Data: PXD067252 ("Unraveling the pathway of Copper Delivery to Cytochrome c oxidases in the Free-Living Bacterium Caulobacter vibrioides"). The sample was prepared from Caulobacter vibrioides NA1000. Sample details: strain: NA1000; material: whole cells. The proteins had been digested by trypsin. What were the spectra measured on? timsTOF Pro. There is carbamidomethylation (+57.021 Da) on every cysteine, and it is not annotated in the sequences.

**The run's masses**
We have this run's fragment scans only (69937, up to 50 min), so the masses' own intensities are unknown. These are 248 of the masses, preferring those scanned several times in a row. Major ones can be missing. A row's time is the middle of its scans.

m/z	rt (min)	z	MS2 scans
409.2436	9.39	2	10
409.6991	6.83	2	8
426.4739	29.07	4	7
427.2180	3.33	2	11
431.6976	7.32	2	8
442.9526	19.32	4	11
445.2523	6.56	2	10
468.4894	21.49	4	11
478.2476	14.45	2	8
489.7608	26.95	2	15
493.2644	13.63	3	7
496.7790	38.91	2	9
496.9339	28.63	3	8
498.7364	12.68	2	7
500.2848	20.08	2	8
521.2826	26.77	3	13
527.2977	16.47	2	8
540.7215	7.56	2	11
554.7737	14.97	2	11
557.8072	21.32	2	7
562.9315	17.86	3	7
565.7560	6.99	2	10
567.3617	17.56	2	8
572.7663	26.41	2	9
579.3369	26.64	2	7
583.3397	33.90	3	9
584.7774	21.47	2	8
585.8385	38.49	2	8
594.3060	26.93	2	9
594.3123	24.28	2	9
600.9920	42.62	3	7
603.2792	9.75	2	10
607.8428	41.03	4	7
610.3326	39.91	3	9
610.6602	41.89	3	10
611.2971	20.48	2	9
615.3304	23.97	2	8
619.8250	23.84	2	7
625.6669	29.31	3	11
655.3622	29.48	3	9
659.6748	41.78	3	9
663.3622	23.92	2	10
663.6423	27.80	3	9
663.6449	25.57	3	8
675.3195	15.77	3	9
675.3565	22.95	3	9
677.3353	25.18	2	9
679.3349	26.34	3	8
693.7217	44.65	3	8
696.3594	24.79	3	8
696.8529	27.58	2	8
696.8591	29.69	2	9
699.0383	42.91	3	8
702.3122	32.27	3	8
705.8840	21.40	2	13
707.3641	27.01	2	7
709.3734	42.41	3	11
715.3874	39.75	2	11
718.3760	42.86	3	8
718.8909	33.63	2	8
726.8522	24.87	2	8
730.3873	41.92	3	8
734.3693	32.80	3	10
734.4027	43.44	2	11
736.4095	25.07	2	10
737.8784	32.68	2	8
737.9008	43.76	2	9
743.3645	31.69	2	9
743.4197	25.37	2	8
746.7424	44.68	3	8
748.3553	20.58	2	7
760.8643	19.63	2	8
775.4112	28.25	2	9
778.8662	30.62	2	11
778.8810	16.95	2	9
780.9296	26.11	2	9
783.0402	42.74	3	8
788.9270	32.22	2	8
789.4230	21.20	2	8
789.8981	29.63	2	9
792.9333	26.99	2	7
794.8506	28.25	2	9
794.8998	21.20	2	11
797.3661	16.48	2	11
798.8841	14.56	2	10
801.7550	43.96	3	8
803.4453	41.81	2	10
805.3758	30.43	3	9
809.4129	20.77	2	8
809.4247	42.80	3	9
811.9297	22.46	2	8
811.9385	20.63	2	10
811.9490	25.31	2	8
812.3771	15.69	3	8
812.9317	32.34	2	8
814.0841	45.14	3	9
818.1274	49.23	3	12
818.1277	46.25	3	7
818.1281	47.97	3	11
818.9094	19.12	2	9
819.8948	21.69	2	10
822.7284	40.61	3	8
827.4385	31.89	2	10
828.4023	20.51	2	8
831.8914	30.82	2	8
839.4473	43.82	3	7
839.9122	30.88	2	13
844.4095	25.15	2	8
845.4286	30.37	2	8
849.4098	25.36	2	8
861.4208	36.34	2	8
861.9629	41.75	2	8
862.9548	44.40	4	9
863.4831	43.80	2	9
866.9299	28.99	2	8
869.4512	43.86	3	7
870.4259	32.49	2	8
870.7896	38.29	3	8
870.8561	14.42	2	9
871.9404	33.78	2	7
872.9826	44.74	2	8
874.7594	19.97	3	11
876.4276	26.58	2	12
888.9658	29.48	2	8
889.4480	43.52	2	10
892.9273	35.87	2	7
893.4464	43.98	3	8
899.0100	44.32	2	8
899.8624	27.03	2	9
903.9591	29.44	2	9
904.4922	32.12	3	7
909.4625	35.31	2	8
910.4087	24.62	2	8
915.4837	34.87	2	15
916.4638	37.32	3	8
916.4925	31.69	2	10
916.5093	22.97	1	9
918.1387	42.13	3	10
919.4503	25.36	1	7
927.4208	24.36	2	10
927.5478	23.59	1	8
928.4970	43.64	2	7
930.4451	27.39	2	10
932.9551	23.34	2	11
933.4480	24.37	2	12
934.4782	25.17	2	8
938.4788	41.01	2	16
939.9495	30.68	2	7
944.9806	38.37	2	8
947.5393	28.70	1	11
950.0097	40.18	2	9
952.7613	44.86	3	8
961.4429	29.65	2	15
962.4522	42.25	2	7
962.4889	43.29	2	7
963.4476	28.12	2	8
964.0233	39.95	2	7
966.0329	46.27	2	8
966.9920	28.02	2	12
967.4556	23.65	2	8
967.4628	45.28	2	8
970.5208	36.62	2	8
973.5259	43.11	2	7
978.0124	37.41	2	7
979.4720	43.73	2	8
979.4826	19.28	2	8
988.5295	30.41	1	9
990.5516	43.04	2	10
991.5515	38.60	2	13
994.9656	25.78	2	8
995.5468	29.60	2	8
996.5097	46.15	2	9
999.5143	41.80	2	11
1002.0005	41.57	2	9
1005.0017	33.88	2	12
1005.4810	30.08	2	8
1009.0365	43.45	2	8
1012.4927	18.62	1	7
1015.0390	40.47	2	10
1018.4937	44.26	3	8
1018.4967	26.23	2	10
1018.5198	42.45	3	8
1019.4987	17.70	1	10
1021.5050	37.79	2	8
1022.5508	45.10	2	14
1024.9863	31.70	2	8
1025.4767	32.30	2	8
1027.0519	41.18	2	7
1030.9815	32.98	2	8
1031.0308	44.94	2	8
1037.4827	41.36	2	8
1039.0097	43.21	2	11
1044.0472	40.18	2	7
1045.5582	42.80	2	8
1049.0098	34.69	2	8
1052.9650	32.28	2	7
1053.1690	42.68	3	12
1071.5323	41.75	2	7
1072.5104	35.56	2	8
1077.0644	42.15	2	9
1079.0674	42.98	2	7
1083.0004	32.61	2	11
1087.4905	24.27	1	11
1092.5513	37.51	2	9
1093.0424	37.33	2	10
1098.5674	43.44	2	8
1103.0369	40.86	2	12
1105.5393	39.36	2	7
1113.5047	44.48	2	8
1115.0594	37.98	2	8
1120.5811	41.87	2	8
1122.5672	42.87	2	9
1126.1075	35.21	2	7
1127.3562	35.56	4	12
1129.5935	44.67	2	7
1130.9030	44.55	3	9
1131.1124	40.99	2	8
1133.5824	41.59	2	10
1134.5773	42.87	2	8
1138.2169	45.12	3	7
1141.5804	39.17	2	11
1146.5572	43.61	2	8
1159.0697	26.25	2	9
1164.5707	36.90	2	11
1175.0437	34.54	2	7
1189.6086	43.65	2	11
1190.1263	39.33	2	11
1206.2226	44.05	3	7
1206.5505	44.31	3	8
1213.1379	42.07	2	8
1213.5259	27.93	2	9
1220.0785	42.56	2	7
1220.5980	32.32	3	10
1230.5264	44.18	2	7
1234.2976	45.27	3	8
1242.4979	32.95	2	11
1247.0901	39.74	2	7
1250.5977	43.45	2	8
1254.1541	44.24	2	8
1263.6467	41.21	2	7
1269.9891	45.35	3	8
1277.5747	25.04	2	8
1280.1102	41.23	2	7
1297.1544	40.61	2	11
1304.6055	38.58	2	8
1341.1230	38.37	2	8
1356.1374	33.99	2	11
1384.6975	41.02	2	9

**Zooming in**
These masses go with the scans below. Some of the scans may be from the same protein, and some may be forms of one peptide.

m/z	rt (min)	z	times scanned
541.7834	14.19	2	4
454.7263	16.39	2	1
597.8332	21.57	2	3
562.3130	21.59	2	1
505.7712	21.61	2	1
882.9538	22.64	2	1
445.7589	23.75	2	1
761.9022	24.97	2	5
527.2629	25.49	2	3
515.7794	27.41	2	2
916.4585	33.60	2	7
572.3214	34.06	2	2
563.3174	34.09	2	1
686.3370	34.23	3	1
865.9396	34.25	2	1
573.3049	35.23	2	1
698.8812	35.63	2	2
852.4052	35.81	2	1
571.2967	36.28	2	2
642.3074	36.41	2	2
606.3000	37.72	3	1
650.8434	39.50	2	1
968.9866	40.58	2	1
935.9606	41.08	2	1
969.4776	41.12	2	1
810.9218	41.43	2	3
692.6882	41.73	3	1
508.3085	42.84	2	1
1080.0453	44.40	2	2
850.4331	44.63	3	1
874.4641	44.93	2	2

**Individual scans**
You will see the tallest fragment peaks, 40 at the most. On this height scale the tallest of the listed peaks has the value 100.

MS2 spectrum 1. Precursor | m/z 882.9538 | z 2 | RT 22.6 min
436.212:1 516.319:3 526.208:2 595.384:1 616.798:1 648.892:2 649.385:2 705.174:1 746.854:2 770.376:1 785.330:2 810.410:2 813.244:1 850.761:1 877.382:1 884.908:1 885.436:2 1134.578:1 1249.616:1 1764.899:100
Peak assignments:
- y4, 516.319
- b7, 770.376
- b11, 1134.578
- b12, 1249.616
- b12-NH3++, 616.798
- prec, 1764.899
Proposed sequence: TSQRPAEGHAVDELVR (0.60)

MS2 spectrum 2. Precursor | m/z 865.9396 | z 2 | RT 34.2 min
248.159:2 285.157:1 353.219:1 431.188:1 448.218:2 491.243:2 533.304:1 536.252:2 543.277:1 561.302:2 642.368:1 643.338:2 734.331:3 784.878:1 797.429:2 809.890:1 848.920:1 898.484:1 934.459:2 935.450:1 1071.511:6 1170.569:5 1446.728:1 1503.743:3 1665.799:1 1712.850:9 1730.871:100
Peak assignments:
- y2, 248.159
- y5, 491.243
- y7, 734.331
- y9, 934.459
- y10, 1071.511
- y10++, 536.252
- y11, 1170.569
- y13, 1446.728
- y14, 1503.743
- b3, 285.157
- b5, 561.302
- b7, 797.429
- b8, 898.484
- b6-H2O, 642.368
- b6-NH3, 643.338
- a5, 533.304
- prec, 1730.871
- internal-NGLY, 448.218
Proposed sequence: LNGLYVHTVNEGGETK (0.98)

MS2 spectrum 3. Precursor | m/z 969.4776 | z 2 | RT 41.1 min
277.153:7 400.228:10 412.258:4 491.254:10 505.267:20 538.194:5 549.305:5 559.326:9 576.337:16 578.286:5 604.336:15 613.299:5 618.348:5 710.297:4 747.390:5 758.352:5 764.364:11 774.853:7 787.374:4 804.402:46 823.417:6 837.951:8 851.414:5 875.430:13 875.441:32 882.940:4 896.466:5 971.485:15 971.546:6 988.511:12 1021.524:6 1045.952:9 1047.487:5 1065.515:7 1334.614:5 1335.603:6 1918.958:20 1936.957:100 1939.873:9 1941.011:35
Peak assignments:
- y6, 747.390
- y7, 804.402
- y8, 875.441
- y9, 988.511
- y12, 1334.614
- y14++, 774.853
- b2, 277.153
- b4, 505.267
- b5, 604.336
- b6, 764.364
- y7-NH3, 787.374
- y9-NH3, 971.485
- a5, 576.337
Proposed sequence: YLLDVCGQ(+0.98)IAGPQAEFR (0.95)

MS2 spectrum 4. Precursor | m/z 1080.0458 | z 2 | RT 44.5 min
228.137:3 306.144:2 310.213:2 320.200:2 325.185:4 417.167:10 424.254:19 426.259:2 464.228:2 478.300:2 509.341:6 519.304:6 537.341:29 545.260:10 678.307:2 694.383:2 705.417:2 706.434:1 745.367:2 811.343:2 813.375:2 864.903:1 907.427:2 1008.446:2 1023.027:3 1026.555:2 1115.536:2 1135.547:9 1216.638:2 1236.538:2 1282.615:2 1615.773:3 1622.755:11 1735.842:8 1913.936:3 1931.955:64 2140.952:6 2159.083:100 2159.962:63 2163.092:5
Peak assignments:
- y11, 1135.547
- y12, 1282.615
- y16, 1622.755
- y17, 1735.842
- y19, 1931.955
- y20++, 1023.027
- b2, 228.137
- b3, 325.185
- b4, 424.254
- b5, 537.341
- y19-H2O, 1913.936
- prec, 2159.083
- internal-LPV, 310.213
Proposed sequence: NLPVLPAGDFPVMSSDGLSSR (0.90)

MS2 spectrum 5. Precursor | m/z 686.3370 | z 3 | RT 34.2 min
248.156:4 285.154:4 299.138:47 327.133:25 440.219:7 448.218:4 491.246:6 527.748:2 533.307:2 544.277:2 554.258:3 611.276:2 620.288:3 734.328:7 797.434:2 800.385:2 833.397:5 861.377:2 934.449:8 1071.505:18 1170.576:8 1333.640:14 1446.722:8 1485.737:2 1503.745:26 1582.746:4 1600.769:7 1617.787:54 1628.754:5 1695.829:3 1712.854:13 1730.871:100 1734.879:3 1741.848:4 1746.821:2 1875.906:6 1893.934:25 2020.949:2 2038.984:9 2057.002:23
Relative to scan 2, this peptide measures about 326.12 Da heavier. Recurring here: scan 2's y5, y7, y9, y10, y11, y13 and y14. Shifted by that mass: that scan's b3 to 611.276 (b5 here).
Peak assignments:
- y5, 491.246
- y6, 620.288
- y7, 734.328
- y8, 833.397
- y9, 934.449
- y10, 1071.505
- y11, 1170.576
- y12, 1333.640
- y13, 1446.722
- y14, 1503.745
- y15, 1617.787
- y16, 1730.871
- y17, 1893.934
- b2, 327.133
- b3, 440.219
- b4, 554.258
- b5, 611.276
- y10-NH3++, 527.748
- y14-H2O, 1485.737
- y15-NH3, 1600.769
- y15-H2O++, 800.385
- y16-H2O, 1712.854
- y17-H2O, 1875.906
- a2, 299.138
- prec, 2057.002
- internal-LNG, 285.154
- internal-YLNG, 448.218
Proposed sequence: YYLNGLYVHTVNEGGETK (0.99)

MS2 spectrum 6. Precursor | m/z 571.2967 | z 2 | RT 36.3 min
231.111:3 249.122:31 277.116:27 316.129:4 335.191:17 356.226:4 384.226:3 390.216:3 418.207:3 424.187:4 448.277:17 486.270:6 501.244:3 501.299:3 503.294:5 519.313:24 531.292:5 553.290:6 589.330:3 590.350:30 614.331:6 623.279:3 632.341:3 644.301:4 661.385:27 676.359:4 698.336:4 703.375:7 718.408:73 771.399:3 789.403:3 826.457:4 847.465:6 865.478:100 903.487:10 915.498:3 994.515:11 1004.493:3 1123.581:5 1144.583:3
Peak assignments:
- y3, 335.191
- y4, 448.277
- y5, 519.313
- y6, 590.350
- y7, 661.385
- y8, 718.408
- y9, 865.478
- y10, 994.515
- b2, 277.116
- b3, 424.187
- b6, 623.279
- y5-H2O, 501.299
- y9-H2O, 847.465
- b8-H2O, 789.403
- a2, 249.122
Proposed sequence: FEFGAAALTSK (0.99)

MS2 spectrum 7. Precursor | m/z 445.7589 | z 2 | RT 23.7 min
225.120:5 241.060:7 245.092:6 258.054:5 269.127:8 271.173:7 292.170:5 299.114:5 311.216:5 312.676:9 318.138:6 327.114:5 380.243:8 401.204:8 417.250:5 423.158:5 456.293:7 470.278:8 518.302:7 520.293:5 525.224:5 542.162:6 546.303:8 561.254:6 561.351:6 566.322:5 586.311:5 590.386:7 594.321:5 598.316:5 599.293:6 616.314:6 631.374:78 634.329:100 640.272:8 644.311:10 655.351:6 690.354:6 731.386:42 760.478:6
Peak assignments:
- y3, 417.250
- y4, 518.302
- y5, 631.374
- y6++, 380.243
Proposed sequence: MKLTIER (0.95)

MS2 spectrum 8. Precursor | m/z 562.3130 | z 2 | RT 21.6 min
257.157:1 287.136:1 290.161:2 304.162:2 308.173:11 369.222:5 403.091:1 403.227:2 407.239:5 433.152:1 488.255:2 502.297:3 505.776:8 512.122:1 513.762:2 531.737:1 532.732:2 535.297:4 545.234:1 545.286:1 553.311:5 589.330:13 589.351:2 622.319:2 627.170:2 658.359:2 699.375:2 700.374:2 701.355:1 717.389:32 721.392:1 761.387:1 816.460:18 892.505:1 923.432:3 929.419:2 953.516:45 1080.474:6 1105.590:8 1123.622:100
Peak assignments:
- y2, 304.162
- y3, 403.227
- y4, 502.297
- y5, 589.330
- y6, 717.389
- y7, 816.460
- y8, 953.516
- y9++, 505.776
- b3, 308.173
- b4, 407.239
- b5, 535.297
- b6, 622.319
- b7, 721.392
- y2-NH3, 287.136
- y6-H2O, 699.375
- y6-NH3, 700.374
- b3-H2O, 290.161
- prec-H2O++, 553.311
- prec, 1123.622
Proposed sequence: LGHVQSVVER (0.99)

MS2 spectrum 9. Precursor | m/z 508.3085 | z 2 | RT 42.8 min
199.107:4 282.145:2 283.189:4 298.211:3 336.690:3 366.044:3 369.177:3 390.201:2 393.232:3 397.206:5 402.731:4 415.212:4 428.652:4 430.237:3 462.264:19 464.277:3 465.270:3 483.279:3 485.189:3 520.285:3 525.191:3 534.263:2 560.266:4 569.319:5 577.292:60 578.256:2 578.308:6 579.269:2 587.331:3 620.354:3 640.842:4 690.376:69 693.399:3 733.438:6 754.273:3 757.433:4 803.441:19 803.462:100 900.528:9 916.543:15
Peak assignments:
- y5, 690.376
- y6, 803.462
- y7, 916.543
- y6-H2O++, 393.232
Proposed sequence: VIIPFDRR (0.60)

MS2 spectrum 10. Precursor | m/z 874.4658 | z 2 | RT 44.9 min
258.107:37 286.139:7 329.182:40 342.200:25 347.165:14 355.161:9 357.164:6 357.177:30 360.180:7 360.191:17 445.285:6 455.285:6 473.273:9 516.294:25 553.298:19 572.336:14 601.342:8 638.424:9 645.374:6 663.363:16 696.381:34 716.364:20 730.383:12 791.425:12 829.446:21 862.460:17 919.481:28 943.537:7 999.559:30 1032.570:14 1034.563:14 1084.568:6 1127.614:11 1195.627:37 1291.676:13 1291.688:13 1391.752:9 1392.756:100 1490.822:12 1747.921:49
Peak assignments:
- y4, 516.294
- y5, 663.363
- y6, 791.425
- y7, 862.460
- y8, 919.481
- y9, 1032.570
- y10, 1195.627
- y12, 1391.752
- y12++, 696.381
- y13, 1490.822
- b3, 258.107
- b4, 357.177
- b6, 553.298
- b7, 716.364
- b8, 829.446
- a4, 329.182
- prec, 1747.921
- internal-GEV, 286.139
- internal-PVY, 360.191
- internal-PVYL, 473.273
Proposed sequence: AGEVPVYLGAQFPLMR (0.99)
Likely also present: ELVIYQGLNAALLDGR (2+), giving b3 342.200, y3 347.165, b4 455.285, y10 999.559, y11 1127.614

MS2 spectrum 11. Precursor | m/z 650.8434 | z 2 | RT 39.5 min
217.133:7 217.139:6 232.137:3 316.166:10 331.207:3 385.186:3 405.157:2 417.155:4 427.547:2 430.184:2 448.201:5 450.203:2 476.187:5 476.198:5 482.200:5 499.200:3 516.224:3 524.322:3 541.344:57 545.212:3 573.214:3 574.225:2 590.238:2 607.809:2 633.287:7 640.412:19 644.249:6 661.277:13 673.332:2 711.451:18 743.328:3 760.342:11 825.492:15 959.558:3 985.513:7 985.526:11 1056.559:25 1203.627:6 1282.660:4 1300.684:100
Peak assignments:
- y2, 232.137
- y3, 331.207
- y5, 541.344
- y6, 640.412
- y7, 711.451
- y8, 825.492
- y9, 985.526
- y10, 1056.559
- y11, 1203.627
- b3, 316.166
- b4, 476.198
- b5, 590.238
- b6, 661.277
- b7, 760.342
- y5-NH3, 524.322
- b5-NH3, 573.214
- b6-NH3, 644.249
- a2, 217.133
- a4, 448.201
- prec, 1300.684
- internal-ACNA, 417.155
Proposed sequence: PFACNAVPLVGR (0.99)

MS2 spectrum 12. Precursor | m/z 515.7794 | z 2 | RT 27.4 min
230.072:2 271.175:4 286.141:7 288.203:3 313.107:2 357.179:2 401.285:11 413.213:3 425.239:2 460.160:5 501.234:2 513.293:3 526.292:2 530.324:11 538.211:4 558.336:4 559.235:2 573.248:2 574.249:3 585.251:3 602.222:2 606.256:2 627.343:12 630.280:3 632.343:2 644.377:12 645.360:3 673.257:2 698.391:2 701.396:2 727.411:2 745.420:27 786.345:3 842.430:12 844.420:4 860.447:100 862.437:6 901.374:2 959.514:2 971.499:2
Peak assignments:
- y2, 288.203
- y3, 401.285
- y4, 530.324
- y5, 644.377
- y6, 745.420
- y7, 860.447
- y8, 959.514
- b3, 286.141
- b5, 501.234
- b6, 630.280
- y2-NH3, 271.175
- y5-NH3, 627.343
- y6-H2O, 727.411
- y7-H2O, 842.430
- internal-NEL, 357.179
Proposed sequence: AVDTNELIR (0.99)

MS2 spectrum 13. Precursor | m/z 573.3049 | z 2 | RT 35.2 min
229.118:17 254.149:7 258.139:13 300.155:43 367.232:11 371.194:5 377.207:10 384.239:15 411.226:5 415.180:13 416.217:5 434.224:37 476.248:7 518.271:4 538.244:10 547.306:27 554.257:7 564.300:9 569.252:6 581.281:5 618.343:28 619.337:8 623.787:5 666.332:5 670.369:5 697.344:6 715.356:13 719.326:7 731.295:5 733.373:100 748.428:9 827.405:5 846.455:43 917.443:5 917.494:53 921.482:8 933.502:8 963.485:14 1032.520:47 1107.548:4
Peak assignments:
- y3, 377.207
- y4, 434.224
- y5, 547.306
- y6, 618.343
- y7, 733.373
- y8, 846.455
- y9, 917.494
- y10, 1032.520
- b2, 229.118
- b3, 300.155
- y4-H2O, 416.217
- y7-H2O, 715.356
- prec-H2O++, 564.300
- internal-ALDA, 371.194
- internal-DALD, 415.180
Proposed sequence: LDALDALGTEK (0.99)

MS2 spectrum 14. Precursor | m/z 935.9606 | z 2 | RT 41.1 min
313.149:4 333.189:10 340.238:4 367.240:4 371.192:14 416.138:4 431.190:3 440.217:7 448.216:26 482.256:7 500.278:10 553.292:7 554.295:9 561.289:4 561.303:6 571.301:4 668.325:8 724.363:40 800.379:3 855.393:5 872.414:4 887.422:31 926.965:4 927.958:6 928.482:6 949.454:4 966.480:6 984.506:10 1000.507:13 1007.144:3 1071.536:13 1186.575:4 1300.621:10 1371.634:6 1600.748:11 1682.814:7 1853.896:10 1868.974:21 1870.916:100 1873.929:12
Peak assignments:
- y3, 333.189
- y4, 448.216
- y5, 561.303
- y6, 724.363
- y7, 887.422
- y8, 1000.507
- y9, 1071.536
- y10, 1186.575
- y11, 1300.621
- y12, 1371.634
- b5, 500.278
- b6, 571.301
- b8, 800.379
- b10, 984.506
- y4-NH3, 431.190
- y15-H2O, 1682.814
- b4-H2O, 367.240
- b5-H2O, 482.256
- b6-H2O, 553.292
- b7-NH3, 668.325
- b10-H2O, 966.480
- prec-H2O++, 926.965
- prec, 1870.916
- internal-LYY, 440.217
Proposed sequence: IGTIDANDALYYIDASR (0.99)

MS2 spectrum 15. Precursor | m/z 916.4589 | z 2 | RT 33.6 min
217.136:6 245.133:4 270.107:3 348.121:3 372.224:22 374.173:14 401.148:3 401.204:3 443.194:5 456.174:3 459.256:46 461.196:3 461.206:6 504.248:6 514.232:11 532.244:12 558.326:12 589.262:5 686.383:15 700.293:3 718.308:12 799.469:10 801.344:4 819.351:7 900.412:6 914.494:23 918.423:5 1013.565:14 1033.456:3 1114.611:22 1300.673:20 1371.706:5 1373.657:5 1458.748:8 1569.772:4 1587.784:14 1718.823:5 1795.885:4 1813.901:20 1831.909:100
Peak assignments:
- y3, 372.224
- y4, 459.256
- y5, 558.326
- y6, 686.383
- y7, 799.469
- y8, 914.494
- y9, 1013.565
- y10, 1114.611
- y12, 1300.673
- y13, 1371.706
- y14, 1458.748
- y15, 1587.784
- y16, 1718.823
- b2, 245.133
- b3, 374.173
- b4, 461.206
- b5, 532.244
- b6, 589.262
- b7, 718.308
- b8, 819.351
- b9, 918.423
- b10, 1033.456
- b13, 1373.657
- y15-H2O, 1569.772
- b4-H2O, 443.194
- b5-H2O, 514.232
- b7-H2O, 700.293
- b8-H2O, 801.344
- b9-H2O, 900.412
- a2, 217.136
- a5, 504.248
- prec, 1831.909
- internal-MES, 348.121
Proposed sequence: LMESAGETVDLQVSPQK (0.99)

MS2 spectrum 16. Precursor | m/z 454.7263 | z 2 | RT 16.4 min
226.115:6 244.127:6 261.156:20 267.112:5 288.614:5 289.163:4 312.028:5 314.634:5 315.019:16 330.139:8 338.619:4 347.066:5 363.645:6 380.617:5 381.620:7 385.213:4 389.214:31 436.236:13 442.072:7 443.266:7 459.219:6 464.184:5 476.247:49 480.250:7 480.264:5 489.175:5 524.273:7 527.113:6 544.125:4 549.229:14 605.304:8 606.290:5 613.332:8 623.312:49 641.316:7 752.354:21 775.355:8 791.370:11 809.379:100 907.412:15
Peak assignments: none
Proposed sequence: no reliable match

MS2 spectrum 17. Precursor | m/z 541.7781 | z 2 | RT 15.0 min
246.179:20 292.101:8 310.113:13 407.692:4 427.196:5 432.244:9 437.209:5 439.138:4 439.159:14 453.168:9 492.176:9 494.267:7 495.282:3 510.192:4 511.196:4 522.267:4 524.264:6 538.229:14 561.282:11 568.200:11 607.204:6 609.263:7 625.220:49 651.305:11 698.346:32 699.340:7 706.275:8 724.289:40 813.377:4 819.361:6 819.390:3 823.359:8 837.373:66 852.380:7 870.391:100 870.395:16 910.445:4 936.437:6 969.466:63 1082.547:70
Peak assignments: none
Proposed sequence: not identified

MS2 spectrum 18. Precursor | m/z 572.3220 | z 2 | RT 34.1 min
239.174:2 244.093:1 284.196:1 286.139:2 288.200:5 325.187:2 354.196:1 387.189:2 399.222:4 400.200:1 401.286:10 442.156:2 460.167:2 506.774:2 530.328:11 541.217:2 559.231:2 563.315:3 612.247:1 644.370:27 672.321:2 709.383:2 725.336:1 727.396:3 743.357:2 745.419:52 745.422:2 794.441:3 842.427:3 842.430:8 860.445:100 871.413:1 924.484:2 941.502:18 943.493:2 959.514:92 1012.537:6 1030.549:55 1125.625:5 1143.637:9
Compared with scan 12, this peptide measures about 113.09 Da heavier. Shared peaks include scan 12's y2, y3, y4, y5, y6, y7 and y8. Shifted by that mass: scan 12's b3 to 399.222 (b4 here), b6 to 743.357 (b7 here).
Peak assignments:
- y2, 288.200
- y3, 401.286
- y4, 530.328
- y5, 644.370
- y6, 745.419
- y7, 860.445
- y8, 959.514
- y9, 1030.549
- b3, 284.196
- b4, 399.222
- b7, 743.357
- y7-H2O, 842.430
- y8-H2O, 941.502
- y9-H2O, 1012.537
- y9-H2O++, 506.774
- prec-H2O++, 563.315
- prec, 1143.637
- internal-NE, 244.093
- internal-AVD, 286.139
- internal-AVDT, 387.189
- internal-DTNE, 460.167
Proposed sequence: IAVDTNELIR (0.99)

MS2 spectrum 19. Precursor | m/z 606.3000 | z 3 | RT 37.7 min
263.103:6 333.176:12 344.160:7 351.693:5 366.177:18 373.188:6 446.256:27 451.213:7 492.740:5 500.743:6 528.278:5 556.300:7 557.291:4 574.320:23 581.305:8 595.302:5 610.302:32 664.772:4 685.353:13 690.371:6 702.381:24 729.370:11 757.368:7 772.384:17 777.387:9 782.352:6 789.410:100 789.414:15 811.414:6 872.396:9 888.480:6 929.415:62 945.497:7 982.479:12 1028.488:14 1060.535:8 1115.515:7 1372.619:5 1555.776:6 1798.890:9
Peak assignments:
- y3, 333.176
- y4, 446.256
- y5, 574.320
- y6, 702.381
- y6++, 351.693
- y7, 789.410
- y8, 888.480
- y9, 945.497
- y10, 1060.535
- b3, 366.177
- b5, 610.302
- b6, 757.368
- b7, 872.396
- b8, 929.415
- b9, 1028.488
- b10, 1115.515
- y5-NH3, 557.291
- y6-NH3, 685.353
- y7-NH3, 772.384
- y11-H2O++, 595.302
- a6, 729.370
- internal-FD, 263.103
Proposed sequence: LHDPFFDGVSQQLADK (0.99)

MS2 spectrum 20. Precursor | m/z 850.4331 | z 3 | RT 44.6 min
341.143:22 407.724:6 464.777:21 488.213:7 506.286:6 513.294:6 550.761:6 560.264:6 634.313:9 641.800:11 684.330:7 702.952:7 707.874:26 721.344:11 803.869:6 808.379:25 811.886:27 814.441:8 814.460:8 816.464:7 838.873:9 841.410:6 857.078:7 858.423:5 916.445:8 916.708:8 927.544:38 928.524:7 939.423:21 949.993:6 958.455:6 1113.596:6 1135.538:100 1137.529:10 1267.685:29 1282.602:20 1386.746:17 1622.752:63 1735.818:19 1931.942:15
Against scan 4, the neutral mass is about 390.20 Da heavier. Shared peaks include scan 4's y11, y12, y16, y17 and y19. Moved by the same mass: that scan's b4 to 814.460 (b7 here), b5 to 927.544 (b8 here).
Peak assignments:
- y6, 634.313
- y7, 721.344
- y8, 808.379
- y9, 939.423
- y11, 1135.538
- y12, 1282.602
- y12++, 641.800
- y16, 1622.752
- y16++, 811.886
- y17, 1735.818
- y19, 1931.942
- b7, 814.460
- b8, 927.544
- b12, 1267.685
- b13++, 707.874
- b18-NH3++, 949.993
- internal-PAGD, 341.143
- internal-PAGDF, 488.213
Proposed sequence: SRFNLPVLPAGDFPVMSSDGLSSR (0.90)

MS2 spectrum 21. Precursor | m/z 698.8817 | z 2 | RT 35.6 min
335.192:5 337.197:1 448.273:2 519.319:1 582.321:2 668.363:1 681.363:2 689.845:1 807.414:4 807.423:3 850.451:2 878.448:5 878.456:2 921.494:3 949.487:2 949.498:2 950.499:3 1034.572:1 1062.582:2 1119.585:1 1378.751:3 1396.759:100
Against scan 6, the neutral mass is about 255.17 Da heavier. The peaks in common include scan 6's y3, y4 and y5. Shifted by that mass: that scan's b6 to 878.456 (b8 here).
Peak assignments:
- y3, 335.192
- y4, 448.273
- y5, 519.319
- b7, 807.414
- b8, 878.456
- b9, 949.487
- b10, 1062.582
- b11++, 582.321
- a9, 921.494
- prec, 1396.759
Proposed sequence: VRFEFGAAALTSK (0.90)

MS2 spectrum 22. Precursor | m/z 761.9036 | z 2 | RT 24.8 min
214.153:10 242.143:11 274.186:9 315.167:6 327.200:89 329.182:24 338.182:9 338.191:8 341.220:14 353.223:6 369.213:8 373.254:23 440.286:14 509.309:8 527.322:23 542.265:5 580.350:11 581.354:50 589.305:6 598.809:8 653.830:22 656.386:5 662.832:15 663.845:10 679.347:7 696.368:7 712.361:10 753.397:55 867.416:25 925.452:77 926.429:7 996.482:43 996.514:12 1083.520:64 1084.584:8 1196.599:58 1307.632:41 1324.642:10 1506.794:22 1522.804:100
Peak assignments: none
Proposed sequence: no peptide assigned

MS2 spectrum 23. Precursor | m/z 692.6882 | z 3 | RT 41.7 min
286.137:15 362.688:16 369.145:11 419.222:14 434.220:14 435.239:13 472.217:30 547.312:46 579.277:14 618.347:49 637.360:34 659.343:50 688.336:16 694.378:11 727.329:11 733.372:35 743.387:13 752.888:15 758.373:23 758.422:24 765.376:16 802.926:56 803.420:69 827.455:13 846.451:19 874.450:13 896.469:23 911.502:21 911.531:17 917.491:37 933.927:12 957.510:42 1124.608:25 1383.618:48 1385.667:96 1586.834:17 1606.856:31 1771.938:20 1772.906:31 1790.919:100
Compared with scan 13, the neutral mass is about 930.45 Da heavier. Shared peaks include scan 13's y4, y5, y6, y7, y8 and y9.
Peak assignments:
- y4, 434.220
- y5, 547.312
- y6, 618.347
- y7, 733.372
- y8, 846.451
- y9, 917.491
- y12++, 637.360
- y15++, 802.926
- y16, 1790.919
- b3, 286.137
- b4, 472.217
- b14++, 765.376
- y14-H2O++, 743.387
- y15-H2O, 1586.834
- y16-H2O, 1772.906
Proposed sequence: DGLWTTEKLDALDALGTEK (0.99)

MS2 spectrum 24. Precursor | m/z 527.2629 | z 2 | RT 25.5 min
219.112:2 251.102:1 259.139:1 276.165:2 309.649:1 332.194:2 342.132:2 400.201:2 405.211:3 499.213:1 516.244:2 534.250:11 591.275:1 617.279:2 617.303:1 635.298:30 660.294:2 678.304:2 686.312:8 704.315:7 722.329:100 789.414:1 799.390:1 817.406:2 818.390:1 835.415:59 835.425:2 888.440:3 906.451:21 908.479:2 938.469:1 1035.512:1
Peak assignments:
- y2, 276.165
- y3, 405.211
- y4, 534.250
- y5, 635.298
- y6, 722.329
- y7, 835.415
- y8, 906.451
- b2, 219.112
- b3, 332.194
- y2-NH3, 259.139
- y4-H2O, 516.244
- y6-H2O, 704.315
- y7-H2O, 817.406
- y7-NH3, 818.390
- y8-H2O, 888.440
Proposed sequence: FAISTEETR (0.99)

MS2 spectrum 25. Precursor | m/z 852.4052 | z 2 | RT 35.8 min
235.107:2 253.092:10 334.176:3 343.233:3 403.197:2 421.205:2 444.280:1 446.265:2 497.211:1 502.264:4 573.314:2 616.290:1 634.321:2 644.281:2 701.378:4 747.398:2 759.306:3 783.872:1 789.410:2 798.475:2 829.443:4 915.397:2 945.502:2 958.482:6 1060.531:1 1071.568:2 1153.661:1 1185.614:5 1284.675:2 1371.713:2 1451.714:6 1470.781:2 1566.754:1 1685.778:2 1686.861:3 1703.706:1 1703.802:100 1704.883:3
Against scan 19, the neutral mass is about 113.08 Da lighter. Shared peaks include scan 19's y4, y7, y9 and y10. Moved by the same mass: scan 19's b3 to 253.092 (b2 here), b5 to 497.211 (b4 here), b6 to 644.281 (b5 here), b7 to 759.306 (b6 here), b9 to 915.397 (b8 here).
Peak assignments:
- y4, 446.265
- y7, 789.410
- y9, 945.502
- y10, 1060.531
- y13, 1451.714
- y14, 1566.754
- y14++, 783.872
- b2, 253.092
- b4, 497.211
- b5, 644.281
- b6, 759.306
- b8, 915.397
- a5, 616.290
- prec, 1703.802
Proposed sequence: HDPFFDGVSQQLADK (0.99)

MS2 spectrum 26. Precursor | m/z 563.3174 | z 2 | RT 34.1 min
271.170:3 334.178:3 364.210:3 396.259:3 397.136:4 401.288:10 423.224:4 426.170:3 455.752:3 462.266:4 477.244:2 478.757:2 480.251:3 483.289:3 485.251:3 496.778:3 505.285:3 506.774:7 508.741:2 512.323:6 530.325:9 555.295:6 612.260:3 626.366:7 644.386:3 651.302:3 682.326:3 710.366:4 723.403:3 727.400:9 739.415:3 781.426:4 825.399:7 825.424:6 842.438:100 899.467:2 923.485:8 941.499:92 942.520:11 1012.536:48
Relative to scan 18, the neutral mass is about 18.01 Da lighter. Recurring here: scan 18's y3. Moved by the same mass: that scan's y4 to 512.323, y5 to 626.366, y6 to 727.400, y7 to 842.438, y8 to 941.499.
Peak assignments:
- y3, 401.288
- y4, 512.323
- y5, 626.366
- y6, 727.400
- y6++, 364.210
- y7, 842.438
- y8, 941.499
- y9, 1012.536
- y9++, 506.774
- y7-NH3, 825.399
- y8-H2O, 923.485
Proposed sequence: IAVDTNE(-18.01)LIR (0.65) / IAVDT(-18.01)NELIR (0.20)
Same sequence; the site is what is uncertain.

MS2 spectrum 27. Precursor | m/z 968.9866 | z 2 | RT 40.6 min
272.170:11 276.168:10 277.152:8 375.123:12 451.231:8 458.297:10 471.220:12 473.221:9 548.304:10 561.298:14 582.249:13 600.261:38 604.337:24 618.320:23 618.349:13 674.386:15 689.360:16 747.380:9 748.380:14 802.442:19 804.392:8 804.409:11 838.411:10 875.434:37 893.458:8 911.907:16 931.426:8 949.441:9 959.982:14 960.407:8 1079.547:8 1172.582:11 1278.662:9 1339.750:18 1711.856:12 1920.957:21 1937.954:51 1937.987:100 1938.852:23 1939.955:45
Relative to scan 3, this peptide measures about 0.98 Da lighter. Recurring here: that scan's b2, b5, y6, y7 and y8.
Peak assignments:
- y3, 451.231
- y6, 747.380
- y7, 804.392
- y8, 875.434
- b2, 277.152
- b5, 604.337
- b8, 949.441
- b8-H2O, 931.426
- b11-H2O, 1172.582
- prec-H2O++, 959.982
Proposed sequence: YLLDVCGQIAGPQAEFR (0.90)

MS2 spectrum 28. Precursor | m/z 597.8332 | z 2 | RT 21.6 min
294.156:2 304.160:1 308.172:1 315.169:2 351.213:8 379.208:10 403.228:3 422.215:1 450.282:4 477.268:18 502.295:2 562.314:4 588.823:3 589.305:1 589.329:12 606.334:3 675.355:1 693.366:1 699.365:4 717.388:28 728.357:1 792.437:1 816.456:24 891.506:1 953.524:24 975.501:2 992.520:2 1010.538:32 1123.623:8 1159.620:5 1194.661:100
Compared with scan 8, the neutral mass is about 71.04 Da heavier. The peaks in common include that scan's y2, y3, y4, y5, y6, y7 and y8. Shifted by that mass: scan 8's b3 to 379.208 (b4 here), b5 to 606.334 (b6 here), b6 to 693.366 (b7 here), b7 to 792.437 (b8 here).
Peak assignments:
- y2, 304.160
- y3, 403.228
- y4, 502.295
- y5, 589.329
- y6, 717.388
- y7, 816.456
- y8, 953.524
- y8++, 477.268
- y9, 1010.538
- y10, 1123.623
- y10++, 562.314
- b4, 379.208
- b6, 606.334
- b7, 693.366
- b8, 792.437
- b9, 891.506
- y9-H2O, 992.520
- b6-NH3, 589.305
- b7-H2O, 675.355
- a4, 351.213
- prec-H2O++, 588.823
- prec, 1194.661
- internal-GHV, 294.156
- internal-LGH, 308.172
- internal-GHVQ, 422.215
Proposed sequence: ALGHVQSVVER (0.99)

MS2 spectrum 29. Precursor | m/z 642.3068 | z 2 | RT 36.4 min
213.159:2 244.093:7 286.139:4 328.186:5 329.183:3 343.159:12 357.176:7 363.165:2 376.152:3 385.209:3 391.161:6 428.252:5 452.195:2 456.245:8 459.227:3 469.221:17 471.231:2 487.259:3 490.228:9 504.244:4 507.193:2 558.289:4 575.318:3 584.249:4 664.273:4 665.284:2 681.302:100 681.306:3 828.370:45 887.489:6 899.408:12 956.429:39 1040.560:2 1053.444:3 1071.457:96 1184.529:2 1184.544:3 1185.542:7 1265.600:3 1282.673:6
Peak assignments:
- y3, 469.221
- y4, 584.249
- y5, 681.302
- y6, 828.370
- y7, 899.408
- y8, 956.429
- y9, 1071.457
- y10, 1184.544
- b2, 213.159
- b3, 328.186
- b4, 385.209
- b5, 456.245
- y3-NH3, 452.195
- y5-NH3, 664.273
- y9-H2O, 1053.444
- a5, 428.252
- internal-DGA, 244.093
- internal-IDG, 286.139
- internal-IDGA, 357.176
- internal-PDY, 376.152
- internal-DGAF, 391.161
- internal-PDYM, 507.193
Proposed sequence: VIDGAFPDYMR (0.99)

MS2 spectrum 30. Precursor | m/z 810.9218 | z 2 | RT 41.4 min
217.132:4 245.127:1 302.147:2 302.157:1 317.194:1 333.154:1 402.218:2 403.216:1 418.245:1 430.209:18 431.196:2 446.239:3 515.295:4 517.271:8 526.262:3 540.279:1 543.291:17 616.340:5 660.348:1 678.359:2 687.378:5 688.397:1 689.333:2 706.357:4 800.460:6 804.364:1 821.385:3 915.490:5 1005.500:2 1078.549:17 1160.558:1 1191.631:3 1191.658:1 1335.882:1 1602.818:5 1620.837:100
Peak assignments:
- y3, 317.194
- y4, 446.239
- y5, 517.271
- y6, 616.340
- y7, 687.378
- y8, 800.460
- y9, 915.490
- y10, 1078.549
- y11, 1191.631
- y12++, 660.348
- b2, 245.127
- b3, 302.147
- b4, 430.209
- b5, 543.291
- b6, 706.357
- b7, 821.385
- b9, 1005.500
- b5-NH3, 526.262
- b6-NH3, 689.333
- b7-NH3, 804.364
- a2, 217.132
- a5, 515.295
- a6, 678.359
- prec, 1620.837
- internal-FGQ, 333.154
Proposed sequence: PFGQIYDLAVAEAAR (0.99)

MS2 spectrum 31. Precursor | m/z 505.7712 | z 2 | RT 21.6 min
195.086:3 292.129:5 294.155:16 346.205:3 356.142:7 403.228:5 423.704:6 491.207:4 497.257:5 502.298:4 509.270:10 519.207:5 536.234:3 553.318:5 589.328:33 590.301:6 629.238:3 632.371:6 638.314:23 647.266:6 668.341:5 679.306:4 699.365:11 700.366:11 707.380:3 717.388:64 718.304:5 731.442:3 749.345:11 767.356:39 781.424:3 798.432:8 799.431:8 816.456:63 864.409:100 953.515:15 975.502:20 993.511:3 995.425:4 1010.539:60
Compared with scan 8, this peptide measures about 113.08 Da lighter. Shared peaks include that scan's y3, y4, y5, y6, y7 and y8. Moved by the same mass: scan 8's b3 to 195.086 (b2 here), b4 to 294.155 (b3 here).
Peak assignments:
- y3, 403.228
- y4, 502.298
- y5, 589.328
- y6, 717.388
- y7, 816.456
- y8, 953.515
- b2, 195.086
- b3, 294.155
- b7, 707.380
- y6-NH3, 700.366
- y7-NH3, 799.431
- b6-H2O, 590.301
- prec-NH3++, 497.257
- prec, 1010.539
Proposed sequence: GHVQSVVER (0.99)

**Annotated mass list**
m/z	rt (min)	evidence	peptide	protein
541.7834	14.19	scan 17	unlabelled	-
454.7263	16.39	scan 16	unlabelled	-
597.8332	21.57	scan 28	ALGHVQSVVER	dnaN
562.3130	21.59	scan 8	LGHVQSVVER	dnaN
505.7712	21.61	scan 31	GHVQSVVER	dnaN
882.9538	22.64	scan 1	TSQRPAEGHAVDELVR (uncertain)	Inosine-uridine nucleoside N-ribohydrolase (A0A0H3C7Y5), if the peptide is right
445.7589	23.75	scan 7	MKLTIER	dnaN
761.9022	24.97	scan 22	unlabelled	-
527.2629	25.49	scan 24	FAISTEETR	dnaN
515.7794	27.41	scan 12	AVDTNELIR	dnaN
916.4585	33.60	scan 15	LMESAGETVDLQVSPQK	dnaN
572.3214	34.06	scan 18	IAVDTNELIR	dnaN
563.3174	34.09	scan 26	IAVDTNE(-18.01)LIR (site uncertain)	dnaN
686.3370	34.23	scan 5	YYLNGLYVHTVNEGGETK	dnaN
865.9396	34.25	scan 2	LNGLYVHTVNEGGETK	dnaN
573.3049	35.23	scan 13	LDALDALGTEK	Inosine-uridine nucleoside N-ribohydrolase (A0A0H3C7Y5)
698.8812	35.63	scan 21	VRFEFGAAALTSK	dnaN
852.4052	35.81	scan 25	HDPFFDGVSQQLADK	nuoB
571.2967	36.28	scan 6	FEFGAAALTSK	dnaN
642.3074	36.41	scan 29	VIDGAFPDYMR	dnaN
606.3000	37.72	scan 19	LHDPFFDGVSQQLADK	nuoB
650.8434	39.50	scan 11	PFACNAVPLVGR	Homoserine O-acetyltransferase (A0A0H3CCS8)
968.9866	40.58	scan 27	YLLDVCGQIAGPQAEFR	dnaN
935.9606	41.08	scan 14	IGTIDANDALYYIDASR	Homoserine O-acetyltransferase (A0A0H3CCS8)
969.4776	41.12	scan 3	YLLDVCGQ(+0.98)IAGPQAEFR	dnaN
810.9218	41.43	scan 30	PFGQIYDLAVAEAAR	HAD superfamily sugar phosphatase (A0A0H3C7P2)
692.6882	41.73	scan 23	DGLWTTEKLDALDALGTEK	Inosine-uridine nucleoside N-ribohydrolase (A0A0H3C7Y5)
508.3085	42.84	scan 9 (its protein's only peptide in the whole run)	VIIPFDRR (uncertain)	Uncharacterized protein (A0A0H3CE77), if the peptide is right (rests on one peptide)
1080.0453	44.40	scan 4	NLPVLPAGDFPVMSSDGLSSR	dnaN
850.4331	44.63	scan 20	SRFNLPVLPAGDFPVMSSDGLSSR	dnaN
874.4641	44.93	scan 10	AGEVPVYLGAQFPLMR	Inosine-uridine nucleoside N-ribohydrolase (A0A0H3C7Y5)

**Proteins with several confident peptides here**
- Scans 2, 3, 4, 5, 6, 7, 8, 12, 15, 18, 20, 21, 24, 26, 27, 28, 29 and 31: 16 peptides of Beta sliding clamp (dnaN, B8GXP6). These scans cover residues 1-7, 13-23, 105-138, 145-171, 212-252 and 329-345 of its 372 residues.
- Scans 10, 13 and 23: 3 peptides of Inosine-uridine nucleoside N-ribohydrolase (CCNA_02005, A0A0H3C7Y5). These scans cover residues 57-72 and 195-213 of its 319 residues. Scan 1 may belong here too.
- Scans 11 and 14: 2 peptides of Homoserine O-acetyltransferase (CCNA_03309, A0A0H3CCS8). These scans cover residues 185-196 and 266-282 of its 358 residues.
- Scans 19 and 25: 2 peptides of NADH-quinone oxidoreductase subunit B (nuoB, B8GWV5). These scans cover residues 36-51 of its 200 residues.